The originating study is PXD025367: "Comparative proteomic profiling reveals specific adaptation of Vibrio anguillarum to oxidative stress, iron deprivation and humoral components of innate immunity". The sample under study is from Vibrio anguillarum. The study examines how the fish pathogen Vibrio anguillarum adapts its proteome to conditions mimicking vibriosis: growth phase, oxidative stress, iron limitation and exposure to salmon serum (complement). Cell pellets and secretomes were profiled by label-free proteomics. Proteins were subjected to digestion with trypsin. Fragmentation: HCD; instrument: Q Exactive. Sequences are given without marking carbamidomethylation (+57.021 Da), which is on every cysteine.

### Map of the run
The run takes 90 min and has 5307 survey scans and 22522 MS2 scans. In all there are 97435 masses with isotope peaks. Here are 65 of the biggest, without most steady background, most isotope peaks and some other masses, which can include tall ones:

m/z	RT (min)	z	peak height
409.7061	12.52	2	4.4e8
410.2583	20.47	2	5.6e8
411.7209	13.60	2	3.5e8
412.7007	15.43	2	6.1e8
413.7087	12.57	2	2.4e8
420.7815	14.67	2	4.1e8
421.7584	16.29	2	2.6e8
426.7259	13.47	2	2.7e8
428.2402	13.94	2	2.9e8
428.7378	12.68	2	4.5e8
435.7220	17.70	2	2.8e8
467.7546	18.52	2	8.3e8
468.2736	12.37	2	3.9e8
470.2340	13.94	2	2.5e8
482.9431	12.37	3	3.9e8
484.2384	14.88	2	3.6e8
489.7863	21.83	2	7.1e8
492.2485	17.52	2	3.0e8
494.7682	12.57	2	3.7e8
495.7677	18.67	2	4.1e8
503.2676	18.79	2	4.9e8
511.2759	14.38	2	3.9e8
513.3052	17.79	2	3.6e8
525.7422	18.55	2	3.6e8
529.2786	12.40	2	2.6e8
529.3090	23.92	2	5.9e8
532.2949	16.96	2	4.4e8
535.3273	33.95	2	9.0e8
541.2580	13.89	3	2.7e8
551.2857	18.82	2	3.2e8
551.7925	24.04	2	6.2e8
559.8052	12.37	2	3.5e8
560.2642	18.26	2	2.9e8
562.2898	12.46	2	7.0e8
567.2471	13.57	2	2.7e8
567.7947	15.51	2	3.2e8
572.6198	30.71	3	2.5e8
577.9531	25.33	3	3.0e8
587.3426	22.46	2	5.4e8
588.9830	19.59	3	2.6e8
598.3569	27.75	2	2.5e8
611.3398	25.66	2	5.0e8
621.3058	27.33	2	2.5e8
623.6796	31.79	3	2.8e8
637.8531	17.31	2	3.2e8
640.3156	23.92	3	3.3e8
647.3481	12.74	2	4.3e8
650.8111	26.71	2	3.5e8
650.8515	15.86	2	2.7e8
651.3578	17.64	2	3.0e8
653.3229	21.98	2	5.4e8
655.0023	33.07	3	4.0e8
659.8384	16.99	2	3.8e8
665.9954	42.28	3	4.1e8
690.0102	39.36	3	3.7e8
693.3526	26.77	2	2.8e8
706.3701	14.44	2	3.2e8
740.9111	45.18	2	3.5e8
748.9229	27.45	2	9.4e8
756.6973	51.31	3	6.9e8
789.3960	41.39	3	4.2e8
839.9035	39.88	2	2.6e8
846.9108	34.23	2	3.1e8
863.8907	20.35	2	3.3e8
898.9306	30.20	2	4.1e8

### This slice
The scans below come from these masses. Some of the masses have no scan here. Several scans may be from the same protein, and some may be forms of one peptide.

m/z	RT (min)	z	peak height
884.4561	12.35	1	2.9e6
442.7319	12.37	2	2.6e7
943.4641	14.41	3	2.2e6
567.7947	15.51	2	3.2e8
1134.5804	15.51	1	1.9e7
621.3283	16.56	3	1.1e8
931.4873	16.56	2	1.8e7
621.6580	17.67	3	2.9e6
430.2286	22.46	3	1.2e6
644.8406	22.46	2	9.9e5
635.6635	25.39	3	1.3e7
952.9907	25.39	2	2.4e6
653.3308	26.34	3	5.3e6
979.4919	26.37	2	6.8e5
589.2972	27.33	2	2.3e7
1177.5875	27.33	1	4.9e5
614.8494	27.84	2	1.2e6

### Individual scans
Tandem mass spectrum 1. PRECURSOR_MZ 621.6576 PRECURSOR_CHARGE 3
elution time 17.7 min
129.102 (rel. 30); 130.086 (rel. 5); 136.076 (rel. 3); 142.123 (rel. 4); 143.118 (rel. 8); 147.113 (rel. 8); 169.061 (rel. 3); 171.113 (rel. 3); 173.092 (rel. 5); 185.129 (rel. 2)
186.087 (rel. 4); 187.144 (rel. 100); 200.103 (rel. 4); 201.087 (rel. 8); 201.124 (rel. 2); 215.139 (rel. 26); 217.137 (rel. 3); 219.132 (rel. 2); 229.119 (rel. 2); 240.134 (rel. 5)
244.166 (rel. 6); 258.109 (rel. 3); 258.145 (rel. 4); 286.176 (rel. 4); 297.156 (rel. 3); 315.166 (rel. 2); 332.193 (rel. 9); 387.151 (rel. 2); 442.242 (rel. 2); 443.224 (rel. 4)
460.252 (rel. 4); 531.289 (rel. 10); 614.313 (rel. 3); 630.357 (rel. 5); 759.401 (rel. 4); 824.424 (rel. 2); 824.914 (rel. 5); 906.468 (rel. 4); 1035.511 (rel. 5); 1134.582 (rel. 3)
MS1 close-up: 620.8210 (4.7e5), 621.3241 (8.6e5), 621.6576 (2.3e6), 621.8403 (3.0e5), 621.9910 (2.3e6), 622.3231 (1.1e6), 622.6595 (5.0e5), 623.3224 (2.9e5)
Explained peaks: y(1) 147.113, y(3) 332.193, y(4) 460.252, y(5) 531.289, y(6) 630.357, y(7) 759.401, y(8) 906.468, y(9) 1035.511, y(10) 1134.582, y(15)++ 824.914, b(2) 215.139, b(3) 286.176, y(1)-H2O 129.102, y(1)-NH3 130.086, y(2)-NH3 258.145, y(3)-NH3 315.166, y(4)-H2O 442.242, y(4)-NH3 443.224, a(2) 187.144, internal VA-CO 143.118, internal VA 171.113, internal AE-CO 173.092, internal LA 185.129, internal QG 186.087, internal AQ 200.103, internal AE 201.087, internal VE-CO 201.124, internal VE 229.119, internal AEG 258.109, internal AEGQ[Deamidated] 387.151
Leading candidate: TLAEGQ[Deamidated]KVEFEVAQGQK (highly likely, 85%); alternatively TLAEGQKVEFEVAQGQK at M+1 (less likely, 10%)
Protein: Cold-shock protein (DYL72_21195, A0A191W917)

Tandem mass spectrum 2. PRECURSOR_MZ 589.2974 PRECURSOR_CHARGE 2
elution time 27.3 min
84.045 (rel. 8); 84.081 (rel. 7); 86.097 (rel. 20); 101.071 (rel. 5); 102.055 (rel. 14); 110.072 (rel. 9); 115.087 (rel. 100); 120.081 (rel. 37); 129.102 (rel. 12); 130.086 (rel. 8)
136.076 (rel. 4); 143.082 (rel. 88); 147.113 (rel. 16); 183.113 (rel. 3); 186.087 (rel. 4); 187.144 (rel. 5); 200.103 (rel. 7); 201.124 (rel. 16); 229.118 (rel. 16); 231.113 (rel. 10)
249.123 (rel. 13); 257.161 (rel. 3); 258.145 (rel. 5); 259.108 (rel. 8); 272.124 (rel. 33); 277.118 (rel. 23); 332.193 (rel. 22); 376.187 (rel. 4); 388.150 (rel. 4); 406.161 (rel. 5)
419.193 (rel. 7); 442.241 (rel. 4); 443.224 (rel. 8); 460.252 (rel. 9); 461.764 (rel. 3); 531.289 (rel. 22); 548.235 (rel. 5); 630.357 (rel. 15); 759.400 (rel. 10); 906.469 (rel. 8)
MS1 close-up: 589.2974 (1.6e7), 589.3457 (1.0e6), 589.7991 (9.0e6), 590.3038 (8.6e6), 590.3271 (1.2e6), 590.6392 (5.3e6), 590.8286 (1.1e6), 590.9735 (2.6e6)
Relative to scan 1, this peptide measures about 685.37 Da lighter. Recurring here: scan 1's y(1), y(3), y(4), y(5), y(6), y(7) and y(8).
Explained peaks: y(1) 147.113, y(3) 332.193, y(4) 460.252, y(5) 531.289, y(6) 630.357, y(7) 759.400, y(8) 906.469, b(1) 143.082, b(2) 272.124, b(3) 419.193, b(4) 548.235, y(1)-H2O 129.102, y(1)-NH3 130.086, y(2)-H2O 257.161, y(2)-NH3 258.145, y(4)-H2O 442.241, y(4)-NH3 443.224, a(1) 115.087, internal QG 186.087, internal AQ 200.103, internal EV-CO 201.124, internal EV 229.118, internal EF-CO 249.123, internal EF-H2O 259.108, internal EF 277.118, internal FEV 376.187, internal EFE-H2O 388.150, internal EFE 406.161, Imm-E-H2O 84.045, Imm-K-NH3 84.081, Imm-Q 101.071, Imm-E 102.055, Imm-F 120.081
Leading candidate: [Carbamyl]-VEFEVAQGQK (highly likely, 90%)
Protein: Cold-shock protein (DYL72_21195, A0A191W917)

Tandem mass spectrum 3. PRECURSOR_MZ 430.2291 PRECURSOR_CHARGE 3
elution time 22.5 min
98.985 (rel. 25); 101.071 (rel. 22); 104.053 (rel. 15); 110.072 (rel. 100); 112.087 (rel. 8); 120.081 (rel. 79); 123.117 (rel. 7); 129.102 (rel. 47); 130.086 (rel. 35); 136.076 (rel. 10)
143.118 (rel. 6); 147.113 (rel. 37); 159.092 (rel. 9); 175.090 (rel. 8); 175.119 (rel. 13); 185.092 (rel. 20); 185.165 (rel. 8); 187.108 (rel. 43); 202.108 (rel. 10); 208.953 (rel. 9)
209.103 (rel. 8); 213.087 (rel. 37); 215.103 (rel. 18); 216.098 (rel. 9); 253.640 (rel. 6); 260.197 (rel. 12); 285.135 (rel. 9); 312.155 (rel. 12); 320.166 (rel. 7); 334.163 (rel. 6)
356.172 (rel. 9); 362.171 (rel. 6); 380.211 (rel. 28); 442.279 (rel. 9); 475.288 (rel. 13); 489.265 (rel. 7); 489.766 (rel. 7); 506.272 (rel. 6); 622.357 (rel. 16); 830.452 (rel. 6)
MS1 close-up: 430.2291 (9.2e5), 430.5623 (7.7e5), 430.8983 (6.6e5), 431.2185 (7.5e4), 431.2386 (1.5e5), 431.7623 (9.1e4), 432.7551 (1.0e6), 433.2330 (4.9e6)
Explained peaks: y(1) 147.113, y(2) 260.197, y(4) 475.288, y(5) 622.357, y(6)++ 380.211, y(7) 830.452, y(8)++ 489.265, b(2) 213.087, b(3) 312.155, b(6)++ 334.163, y(1)-H2O 129.102, y(1)-NH3 130.086, a(2) 185.092, internal DV-CO 187.108, internal AH 209.103, internal DV 215.103, internal SQ 216.098, internal HF 285.135, internal FAH 356.172, internal DVF 362.171, Imm-Q 101.071, Imm-H 110.072, Imm-F 120.081, y(8)++ 13C 489.766
Leading candidate: PDVFAHFSQIK (almost certain, 99%)
Protein: Cold-shock protein (DYL72_21195, A0A191W917)

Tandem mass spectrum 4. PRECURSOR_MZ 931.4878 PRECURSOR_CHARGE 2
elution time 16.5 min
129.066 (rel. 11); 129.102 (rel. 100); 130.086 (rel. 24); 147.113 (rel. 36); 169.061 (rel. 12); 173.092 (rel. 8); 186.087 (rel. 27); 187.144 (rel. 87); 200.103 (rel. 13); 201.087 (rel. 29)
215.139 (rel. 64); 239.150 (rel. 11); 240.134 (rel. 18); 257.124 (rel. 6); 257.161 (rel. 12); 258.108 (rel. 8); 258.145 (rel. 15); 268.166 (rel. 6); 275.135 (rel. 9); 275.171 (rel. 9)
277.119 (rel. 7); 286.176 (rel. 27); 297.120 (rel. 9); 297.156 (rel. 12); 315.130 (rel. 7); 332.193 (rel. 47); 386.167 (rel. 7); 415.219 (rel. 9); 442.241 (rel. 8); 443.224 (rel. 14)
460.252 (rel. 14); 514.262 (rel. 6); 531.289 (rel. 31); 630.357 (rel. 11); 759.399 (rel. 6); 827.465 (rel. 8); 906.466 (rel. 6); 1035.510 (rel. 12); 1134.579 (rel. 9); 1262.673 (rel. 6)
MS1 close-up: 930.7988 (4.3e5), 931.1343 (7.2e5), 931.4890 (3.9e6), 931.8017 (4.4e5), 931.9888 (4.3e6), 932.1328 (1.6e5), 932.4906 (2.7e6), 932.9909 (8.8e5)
Relative to scan 1, the neutral mass is about 0.99 Da lighter. Shared peaks include that scan's y(3), y(4), y(5), y(6), y(7), y(8), y(9) and y(10).
Explained peaks: y(1) 147.113, y(2) 275.171, y(3) 332.193, y(4) 460.252, y(5) 531.289, y(6) 630.357, y(7) 759.399, y(8) 906.466, y(9) 1035.510, y(10) 1134.579, y(11) 1262.673, b(2) 215.139, b(3) 286.176, b(4) 415.219, b(8) 827.465, y(1)-H2O 129.102, y(1)-NH3 130.086, y(2)-H2O 257.161, y(2)-NH3 258.145, y(4)-H2O 442.241, y(4)-NH3 443.224, y(5)-NH3 514.262, b(3)-H2O 268.166, a(2) 187.144, internal AE-CO 173.092, internal GQ 186.087, internal AQ 200.103, internal AE 201.087, internal AQG 257.124, internal AEG 258.108, internal EF 277.119, internal EGQ-H2O 297.120, internal EGQ 315.130, internal AEGQ 386.167
Leading candidate: TLAEGQKVEFEVAQGQK (almost certain, 99%)
Protein: Cold-shock protein (DYL72_21195, A0A191W917)

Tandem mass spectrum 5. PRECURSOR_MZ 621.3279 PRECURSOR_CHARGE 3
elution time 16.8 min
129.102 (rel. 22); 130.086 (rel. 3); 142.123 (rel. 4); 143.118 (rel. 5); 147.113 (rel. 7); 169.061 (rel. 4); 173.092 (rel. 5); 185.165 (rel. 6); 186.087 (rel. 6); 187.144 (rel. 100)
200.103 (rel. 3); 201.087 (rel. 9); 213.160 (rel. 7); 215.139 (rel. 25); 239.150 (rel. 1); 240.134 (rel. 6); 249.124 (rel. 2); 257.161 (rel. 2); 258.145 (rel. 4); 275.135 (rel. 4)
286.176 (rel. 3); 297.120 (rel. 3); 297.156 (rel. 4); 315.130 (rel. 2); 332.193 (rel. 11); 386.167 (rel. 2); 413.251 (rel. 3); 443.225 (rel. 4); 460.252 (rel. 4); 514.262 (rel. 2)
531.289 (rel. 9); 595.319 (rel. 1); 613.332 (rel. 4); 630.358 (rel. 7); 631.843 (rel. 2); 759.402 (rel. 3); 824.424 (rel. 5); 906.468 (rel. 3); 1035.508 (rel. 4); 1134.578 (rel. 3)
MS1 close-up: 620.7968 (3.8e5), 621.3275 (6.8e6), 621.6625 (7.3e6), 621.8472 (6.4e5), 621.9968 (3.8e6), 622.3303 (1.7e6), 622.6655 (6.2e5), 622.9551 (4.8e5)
Same neutral mass as scan 4, in a different charge state and at about the same time. Recurring here: scan 4's y(3), y(4), y(5), y(6), y(7), y(8), y(9) and y(10).
Explained peaks: y(1) 147.113, y(3) 332.193, y(4) 460.252, y(5) 531.289, y(6) 630.358, y(7) 759.402, y(8) 906.468, y(9) 1035.508, y(10) 1134.578, y(11)++ 631.843, y(15)++ 824.424, b(2) 215.139, b(3) 286.176, y(1)-H2O 129.102, y(1)-NH3 130.086, y(2)-H2O 257.161, y(2)-NH3 258.145, y(4)-NH3 443.225, y(5)-NH3 514.262, y(6)-NH3 613.332, a(2) 187.144, internal AE-CO 173.092, internal GQ 186.087, internal AQ 200.103, internal AE 201.087, internal EGQ-H2O 297.120, internal EGQ 315.130, internal AEGQ 386.167, internal GQKV 413.251
Leading candidate: TLAEGQKVEFEVAQGQK (almost certain, 99%)
Protein: Cold-shock protein (DYL72_21195, A0A191W917)

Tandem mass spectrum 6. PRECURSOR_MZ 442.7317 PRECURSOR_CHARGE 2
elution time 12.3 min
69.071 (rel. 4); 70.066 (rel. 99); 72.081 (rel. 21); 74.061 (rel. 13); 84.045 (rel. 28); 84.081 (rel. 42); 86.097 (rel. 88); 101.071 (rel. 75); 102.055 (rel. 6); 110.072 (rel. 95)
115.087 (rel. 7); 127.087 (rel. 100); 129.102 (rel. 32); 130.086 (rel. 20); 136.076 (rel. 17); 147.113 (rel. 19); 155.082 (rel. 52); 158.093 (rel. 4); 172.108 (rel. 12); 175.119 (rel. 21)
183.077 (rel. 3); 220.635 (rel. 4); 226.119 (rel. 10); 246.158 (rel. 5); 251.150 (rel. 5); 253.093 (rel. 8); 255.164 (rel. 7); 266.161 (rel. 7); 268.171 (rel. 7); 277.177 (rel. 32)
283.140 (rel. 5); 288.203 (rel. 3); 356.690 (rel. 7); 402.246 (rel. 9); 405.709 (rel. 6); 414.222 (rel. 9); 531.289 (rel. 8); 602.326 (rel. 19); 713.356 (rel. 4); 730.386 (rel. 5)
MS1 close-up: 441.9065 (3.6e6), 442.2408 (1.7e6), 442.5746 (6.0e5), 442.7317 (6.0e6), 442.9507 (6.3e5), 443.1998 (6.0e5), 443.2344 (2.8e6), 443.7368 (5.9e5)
Explained peaks: y(1) 175.119, y(2) 288.203, y(3) 402.246, y(4) 531.289, y(5) 602.326, y(6) 730.386, y(7)++ 414.222, b(2) 155.082, b(3) 283.140, y(1)-NH3 158.093, y(6)-NH3 713.356, y(6)-H2O++ 356.690, y(7)-NH3++ 405.709, a(2) 127.087, internal PQ 226.119, Imm-P 70.066, Imm-E-H2O 84.045, Imm-L/I 86.097, Imm-Q 101.071, Imm-E 102.055
Leading candidate: GPQAENIR (highly likely, 90%)
Protein: Cold-shock protein (DYL72_21195, A0A191W917)

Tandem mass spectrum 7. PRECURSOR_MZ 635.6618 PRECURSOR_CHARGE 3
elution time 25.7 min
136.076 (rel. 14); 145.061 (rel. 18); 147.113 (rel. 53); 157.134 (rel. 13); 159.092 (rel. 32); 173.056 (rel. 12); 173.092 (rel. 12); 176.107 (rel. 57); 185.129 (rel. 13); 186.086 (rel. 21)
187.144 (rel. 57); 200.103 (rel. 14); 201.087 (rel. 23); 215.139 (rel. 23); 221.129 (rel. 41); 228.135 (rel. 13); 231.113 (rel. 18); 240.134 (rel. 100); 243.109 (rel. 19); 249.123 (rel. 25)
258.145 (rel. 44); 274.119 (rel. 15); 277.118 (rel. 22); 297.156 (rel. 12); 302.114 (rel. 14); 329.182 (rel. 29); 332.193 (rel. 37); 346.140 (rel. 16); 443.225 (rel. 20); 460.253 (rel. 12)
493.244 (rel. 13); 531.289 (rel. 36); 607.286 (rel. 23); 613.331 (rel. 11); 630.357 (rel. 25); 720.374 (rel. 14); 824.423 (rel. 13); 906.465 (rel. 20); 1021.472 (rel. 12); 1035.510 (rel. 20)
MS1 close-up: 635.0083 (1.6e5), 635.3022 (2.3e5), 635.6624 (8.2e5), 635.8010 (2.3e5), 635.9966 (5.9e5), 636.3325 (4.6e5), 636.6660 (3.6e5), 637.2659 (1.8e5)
Compared with scan 5, the neutral mass is about 43.00 Da heavier. The peaks in common include that scan's y(1), y(3), y(4), y(5), y(6), y(8), y(9) and y(15)++. Moved by the same mass: that scan's b(2) to 258.145, b(3) to 329.182.
Explained peaks: y(1) 147.113, y(3) 332.193, y(4) 460.253, y(5) 531.289, y(6) 630.357, y(8) 906.465, y(9) 1035.510, y(15)++ 824.423, b(1) 145.061, b(2) 258.145, b(3) 329.182, y(4)-NH3 443.225, y(6)-NH3 613.331, b(2)-H2O 240.134, internal LA-CO 157.134, internal AE-CO 173.092, internal LA 185.129, internal GQ 186.086, internal AQ 200.103, internal AE 201.087, internal EF-CO 249.123, internal EF 277.118
Leading candidate: [Carbamyl]-TLAEGQKVEFEVAQGQK (highly likely, 90%)
Protein: Cold-shock protein (DYL72_21195, A0A191W917)

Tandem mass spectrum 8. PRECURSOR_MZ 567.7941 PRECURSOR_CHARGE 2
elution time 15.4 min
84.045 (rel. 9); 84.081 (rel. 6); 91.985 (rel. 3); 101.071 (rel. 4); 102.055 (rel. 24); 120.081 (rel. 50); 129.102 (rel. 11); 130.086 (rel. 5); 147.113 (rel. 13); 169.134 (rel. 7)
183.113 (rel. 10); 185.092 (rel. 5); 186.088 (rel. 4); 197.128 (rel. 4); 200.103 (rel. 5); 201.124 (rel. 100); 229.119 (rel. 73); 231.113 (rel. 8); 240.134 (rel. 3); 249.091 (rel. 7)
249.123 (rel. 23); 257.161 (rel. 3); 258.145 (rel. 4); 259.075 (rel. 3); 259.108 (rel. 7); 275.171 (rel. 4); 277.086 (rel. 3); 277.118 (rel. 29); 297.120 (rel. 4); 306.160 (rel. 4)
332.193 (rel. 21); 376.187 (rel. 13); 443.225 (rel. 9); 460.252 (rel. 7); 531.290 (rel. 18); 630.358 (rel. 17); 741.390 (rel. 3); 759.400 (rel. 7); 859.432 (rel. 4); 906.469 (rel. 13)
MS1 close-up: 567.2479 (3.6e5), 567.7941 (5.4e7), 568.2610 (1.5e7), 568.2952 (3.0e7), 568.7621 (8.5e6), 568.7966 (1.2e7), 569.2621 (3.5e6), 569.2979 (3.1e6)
Compared with scan 2, this peptide measures about 43.01 Da lighter. The peaks in common include scan 2's y(1), y(3), y(4), y(5), y(6), y(7) and y(8). Shifted by that mass: scan 2's b(2) to 229.119, b(3) to 376.187.
Explained peaks: y(1) 147.113, y(2) 275.171, y(3) 332.193, y(4) 460.252, y(5) 531.290, y(6) 630.358, y(7) 759.400, y(8) 906.469, b(2) 229.119, b(3) 376.187, y(1)-H2O 129.102, y(1)-NH3 130.086, y(2)-H2O 257.161, y(2)-NH3 258.145, y(4)-NH3 443.225, y(7)-H2O 741.390, a(2) 201.124, internal QG 186.088, internal AQ 200.103, internal EF-CO 249.123, internal EF-H2O 259.108, internal EF 277.118, Imm-E-H2O 84.045, Imm-K-NH3 84.081, Imm-Q 101.071, Imm-E 102.055, Imm-F 120.081
Leading candidate: VEFEVAQGQK (almost certain, 99%)
Protein: Cold-shock protein (DYL72_21195, A0A191W917)

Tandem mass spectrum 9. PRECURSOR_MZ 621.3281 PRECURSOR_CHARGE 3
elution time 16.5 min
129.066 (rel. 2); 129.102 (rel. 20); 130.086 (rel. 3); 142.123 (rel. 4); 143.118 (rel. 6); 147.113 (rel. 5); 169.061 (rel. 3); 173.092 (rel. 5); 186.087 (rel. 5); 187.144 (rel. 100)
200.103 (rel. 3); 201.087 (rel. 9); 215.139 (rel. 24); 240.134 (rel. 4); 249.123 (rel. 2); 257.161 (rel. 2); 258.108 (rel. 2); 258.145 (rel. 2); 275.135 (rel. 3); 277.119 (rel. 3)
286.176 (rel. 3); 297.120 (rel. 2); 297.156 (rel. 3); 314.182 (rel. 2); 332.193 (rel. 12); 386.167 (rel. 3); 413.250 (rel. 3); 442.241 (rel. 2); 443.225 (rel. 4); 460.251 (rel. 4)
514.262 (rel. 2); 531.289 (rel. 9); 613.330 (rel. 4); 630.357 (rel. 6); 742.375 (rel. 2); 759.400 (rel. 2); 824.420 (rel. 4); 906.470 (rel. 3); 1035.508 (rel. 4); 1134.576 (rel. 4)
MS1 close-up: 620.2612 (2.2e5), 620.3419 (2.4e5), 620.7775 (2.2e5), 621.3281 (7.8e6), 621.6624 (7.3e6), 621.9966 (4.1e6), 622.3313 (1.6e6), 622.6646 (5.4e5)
Same precursor as scan 5 and at about the same time. Recurring here: that scan's y(4), y(5), y(6), y(7), y(8), y(9), y(10) and y(15)++.
Explained peaks: y(1) 147.113, y(3) 332.193, y(4) 460.251, y(5) 531.289, y(6) 630.357, y(7) 759.400, y(8) 906.470, y(9) 1035.508, y(10) 1134.576, y(15)++ 824.420, b(2) 215.139, b(3) 286.176, y(1)-H2O 129.102, y(1)-NH3 130.086, y(2)-H2O 257.161, y(2)-NH3 258.145, y(3)-H2O 314.182, y(4)-H2O 442.241, y(4)-NH3 443.225, y(5)-NH3 514.262, y(6)-NH3 613.330, y(7)-NH3 742.375, a(2) 187.144, internal AE-CO 173.092, internal GQ 186.087, internal AQ 200.103, internal AE 201.087, internal EF-CO 249.123, internal AEG 258.108, internal EF 277.119, internal AEGQ 386.167, internal GQKV 413.250
Leading candidate: TLAEGQKVEFEVAQGQK (almost certain, 99%)
Protein: Cold-shock protein (DYL72_21195, A0A191W917)

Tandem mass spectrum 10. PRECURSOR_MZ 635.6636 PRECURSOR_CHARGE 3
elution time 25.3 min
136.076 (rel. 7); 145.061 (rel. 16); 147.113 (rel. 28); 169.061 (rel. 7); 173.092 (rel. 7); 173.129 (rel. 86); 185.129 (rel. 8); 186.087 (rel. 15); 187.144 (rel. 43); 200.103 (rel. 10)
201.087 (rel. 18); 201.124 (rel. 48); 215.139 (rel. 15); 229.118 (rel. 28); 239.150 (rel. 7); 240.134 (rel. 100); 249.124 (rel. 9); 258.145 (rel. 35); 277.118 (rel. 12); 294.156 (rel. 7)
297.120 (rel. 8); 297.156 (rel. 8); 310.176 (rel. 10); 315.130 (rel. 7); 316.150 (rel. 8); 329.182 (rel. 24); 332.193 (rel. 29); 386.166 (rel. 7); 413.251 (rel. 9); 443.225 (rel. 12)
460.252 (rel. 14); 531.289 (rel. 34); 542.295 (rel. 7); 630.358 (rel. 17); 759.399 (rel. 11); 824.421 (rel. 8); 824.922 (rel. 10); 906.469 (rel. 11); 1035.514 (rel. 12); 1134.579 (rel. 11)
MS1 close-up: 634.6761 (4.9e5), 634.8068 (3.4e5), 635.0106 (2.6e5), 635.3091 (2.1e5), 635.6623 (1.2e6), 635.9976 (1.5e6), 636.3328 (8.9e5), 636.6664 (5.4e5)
The same precursor as scan 7 and at about the same time. Shared peaks include that scan's y(1), y(3), y(4), y(5), y(6), y(8), y(9) and y(15)++.
Explained peaks: y(1) 147.113, y(3) 332.193, y(4) 460.252, y(5) 531.289, y(6) 630.358, y(7) 759.399, y(8) 906.469, y(9) 1035.514, y(10) 1134.579, y(15)++ 824.421, b(1) 145.061, b(2) 258.145, b(3) 329.182, y(4)-NH3 443.225, b(2)-H2O 240.134, internal AE-CO 173.092, internal LA 185.129, internal GQ 186.087, internal AQ 200.103, internal AE 201.087, internal VE-CO 201.124, internal VE 229.118, internal EF-CO 249.124, internal EF 277.118, internal EGQ-H2O 297.120, internal EGQ 315.130, internal AEGQ 386.166, internal GQKV 413.251, y(15)++ 13C 824.922
Leading candidate: [Carbamyl]-TLAEGQKVEFEVAQGQK (highly likely, 90%)
Protein: Cold-shock protein (DYL72_21195, A0A191W917)

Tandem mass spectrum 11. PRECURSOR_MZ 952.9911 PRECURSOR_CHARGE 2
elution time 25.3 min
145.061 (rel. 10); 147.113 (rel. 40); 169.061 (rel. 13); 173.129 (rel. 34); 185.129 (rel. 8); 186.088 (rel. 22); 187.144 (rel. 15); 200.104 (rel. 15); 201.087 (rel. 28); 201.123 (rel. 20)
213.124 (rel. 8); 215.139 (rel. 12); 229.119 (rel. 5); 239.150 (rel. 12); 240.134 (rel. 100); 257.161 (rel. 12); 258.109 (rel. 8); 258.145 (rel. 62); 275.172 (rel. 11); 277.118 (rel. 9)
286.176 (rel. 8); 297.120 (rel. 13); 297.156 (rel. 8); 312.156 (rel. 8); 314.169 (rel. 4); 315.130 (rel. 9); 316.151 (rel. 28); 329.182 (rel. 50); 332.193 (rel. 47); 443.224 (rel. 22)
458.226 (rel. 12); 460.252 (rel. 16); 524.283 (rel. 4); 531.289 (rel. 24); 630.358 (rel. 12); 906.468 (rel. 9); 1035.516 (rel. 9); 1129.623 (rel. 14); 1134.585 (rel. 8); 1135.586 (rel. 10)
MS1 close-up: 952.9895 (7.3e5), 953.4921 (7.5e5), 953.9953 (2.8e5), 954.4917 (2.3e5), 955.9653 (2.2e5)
Same neutral mass as scan 10, in a different charge state and at about the same time. Shared peaks include scan 10's y(1), y(3), y(4), y(5), y(6), y(8), y(9) and y(10).
Explained peaks: y(1) 147.113, y(2) 275.172, y(3) 332.193, y(4) 460.252, y(5) 531.289, y(6) 630.358, y(8) 906.468, y(9) 1035.516, y(10) 1134.585, b(1) 145.061, b(2) 258.145, b(3) 329.182, b(4) 458.226, y(2)-H2O 257.161, y(4)-NH3 443.224, b(2)-H2O 240.134, internal LA 185.129, internal GQ 186.088, internal AQ 200.104, internal AE 201.087, internal VE-CO 201.123, internal VE 229.119, internal AEG 258.109, internal EF 277.118, internal EGQ-H2O 297.120, internal LAE 314.169, internal EGQ 315.130, y(10) 13C 1135.586
Leading candidate: [Carbamyl]-TLAEGQKVEFEVAQGQK (highly likely, 90%)
Protein: Cold-shock protein (DYL72_21195, A0A191W917)

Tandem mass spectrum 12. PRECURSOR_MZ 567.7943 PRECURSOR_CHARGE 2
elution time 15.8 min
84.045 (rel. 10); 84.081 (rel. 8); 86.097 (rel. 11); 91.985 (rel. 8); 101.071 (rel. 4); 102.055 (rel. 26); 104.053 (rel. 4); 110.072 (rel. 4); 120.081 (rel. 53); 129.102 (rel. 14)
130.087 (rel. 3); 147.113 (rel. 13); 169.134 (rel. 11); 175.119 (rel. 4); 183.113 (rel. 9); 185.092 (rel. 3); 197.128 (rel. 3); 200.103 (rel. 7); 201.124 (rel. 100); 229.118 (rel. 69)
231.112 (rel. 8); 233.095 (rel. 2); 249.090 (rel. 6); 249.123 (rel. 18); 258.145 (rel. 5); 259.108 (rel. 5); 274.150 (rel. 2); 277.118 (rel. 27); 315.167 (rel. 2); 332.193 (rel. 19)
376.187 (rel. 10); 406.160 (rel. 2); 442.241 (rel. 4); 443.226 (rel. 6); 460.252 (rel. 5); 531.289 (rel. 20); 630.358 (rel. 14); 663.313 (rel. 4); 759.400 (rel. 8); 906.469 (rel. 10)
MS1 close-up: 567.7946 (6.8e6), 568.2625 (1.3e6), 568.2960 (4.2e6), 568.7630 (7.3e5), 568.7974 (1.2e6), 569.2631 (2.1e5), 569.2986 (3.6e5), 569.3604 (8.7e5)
Same precursor as scan 8 and at about the same time. Shared peaks include that scan's b(3), y(1), y(3), y(4), y(5), y(6), y(7) and y(8).
Explained peaks: y(1) 147.113, y(3) 332.193, y(4) 460.252, y(5) 531.289, y(6) 630.358, y(7) 759.400, y(8) 906.469, b(2) 229.118, b(3) 376.187, y(1)-H2O 129.102, y(1)-NH3 130.087, y(2)-NH3 258.145, y(3)-NH3 315.167, y(4)-H2O 442.241, y(4)-NH3 443.226, a(2) 201.124, internal AQ 200.103, internal EF-CO 249.123, internal EF-H2O 259.108, internal EF 277.118, internal EFE 406.160, Imm-E-H2O 84.045, Imm-K-NH3 84.081, Imm-Q 101.071, Imm-E 102.055, Imm-F 120.081
Leading candidate: VEFEVAQGQK (almost certain, 99%)
Protein: Cold-shock protein (DYL72_21195, A0A191W917)

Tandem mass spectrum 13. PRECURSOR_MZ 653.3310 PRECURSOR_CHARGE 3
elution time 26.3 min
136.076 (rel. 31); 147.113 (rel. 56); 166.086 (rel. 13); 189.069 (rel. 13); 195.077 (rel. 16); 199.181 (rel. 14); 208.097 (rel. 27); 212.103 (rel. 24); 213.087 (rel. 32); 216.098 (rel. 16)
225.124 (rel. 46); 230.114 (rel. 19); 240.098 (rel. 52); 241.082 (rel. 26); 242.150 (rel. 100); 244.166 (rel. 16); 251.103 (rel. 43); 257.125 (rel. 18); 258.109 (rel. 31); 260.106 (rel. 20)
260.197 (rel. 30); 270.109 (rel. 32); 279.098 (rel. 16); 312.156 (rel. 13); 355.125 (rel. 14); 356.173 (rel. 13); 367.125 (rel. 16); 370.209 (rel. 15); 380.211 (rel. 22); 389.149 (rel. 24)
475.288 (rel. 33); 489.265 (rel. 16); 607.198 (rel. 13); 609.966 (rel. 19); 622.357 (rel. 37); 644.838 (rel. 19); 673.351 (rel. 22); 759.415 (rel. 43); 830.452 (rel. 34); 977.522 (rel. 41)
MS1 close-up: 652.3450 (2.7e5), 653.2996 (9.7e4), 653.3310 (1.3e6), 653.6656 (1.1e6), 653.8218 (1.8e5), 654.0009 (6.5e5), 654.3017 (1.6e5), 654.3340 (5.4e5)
Relative to scan 3, the neutral mass is about 669.31 Da heavier. Recurring here: that scan's y(1), y(2), y(4), y(5), y(6)++, y(7) and y(8)++.
Explained peaks: y(1) 147.113, y(2) 260.197, y(4) 475.288, y(5) 622.357, y(6) 759.415, y(6)++ 380.211, y(7) 830.452, y(8) 977.522, y(8)++ 489.265, y(11)++ 644.838, y(12)++ 673.351, b(2) 242.150, b(3) 370.209, b(2)-NH3 225.124, internal PD 213.087, internal SQ 216.098, internal QE-CO 230.114, internal QE-H2O 240.098, internal QQ 257.125, internal QE 258.109, internal GPD 270.109, internal PDV 312.156, internal FAH 356.173
Leading candidate: IQQENGPDVFAHFSQIK (almost certain, 99%)
Protein: Cold-shock protein (DYL72_21195, A0A191W917)

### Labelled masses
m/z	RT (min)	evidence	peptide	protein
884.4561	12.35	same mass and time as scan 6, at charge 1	GPQAENIR	Cold-shock protein (A0A191W917)
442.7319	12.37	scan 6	GPQAENIR	Cold-shock protein (A0A191W917)
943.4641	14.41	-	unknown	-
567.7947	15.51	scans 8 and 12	VEFEVAQGQK	Cold-shock protein (A0A191W917)
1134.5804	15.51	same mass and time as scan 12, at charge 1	VEFEVAQGQK	Cold-shock protein (A0A191W917)
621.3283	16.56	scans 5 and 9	TLAEGQKVEFEVAQGQK	Cold-shock protein (A0A191W917)
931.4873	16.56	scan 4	TLAEGQKVEFEVAQGQK	Cold-shock protein (A0A191W917)
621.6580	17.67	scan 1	TLAEGQ[Deamidated]KVEFEVAQGQK	Cold-shock protein (A0A191W917)
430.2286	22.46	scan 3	PDVFAHFSQIK	Cold-shock protein (A0A191W917)
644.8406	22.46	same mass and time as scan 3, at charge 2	PDVFAHFSQIK	Cold-shock protein (A0A191W917)
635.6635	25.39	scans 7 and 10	[Carbamyl]-TLAEGQKVEFEVAQGQK	Cold-shock protein (A0A191W917)
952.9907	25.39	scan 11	[Carbamyl]-TLAEGQKVEFEVAQGQK	Cold-shock protein (A0A191W917)
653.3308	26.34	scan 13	IQQENGPDVFAHFSQIK	Cold-shock protein (A0A191W917)
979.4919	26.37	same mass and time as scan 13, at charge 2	IQQENGPDVFAHFSQIK	Cold-shock protein (A0A191W917)
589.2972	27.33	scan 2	[Carbamyl]-VEFEVAQGQK	Cold-shock protein (A0A191W917)
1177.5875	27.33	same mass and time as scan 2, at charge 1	[Carbamyl]-VEFEVAQGQK	Cold-shock protein (A0A191W917)
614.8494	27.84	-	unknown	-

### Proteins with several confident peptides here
- Scans 1, 2, 3, 4, 5, 6, 7, 8, 9, 10, 11, 12 and 13: 5 peptides of Cold-shock protein (DYL72_21195, A0A191W917). These scans cover residues 21-37 and 43-67 of its 69 residues.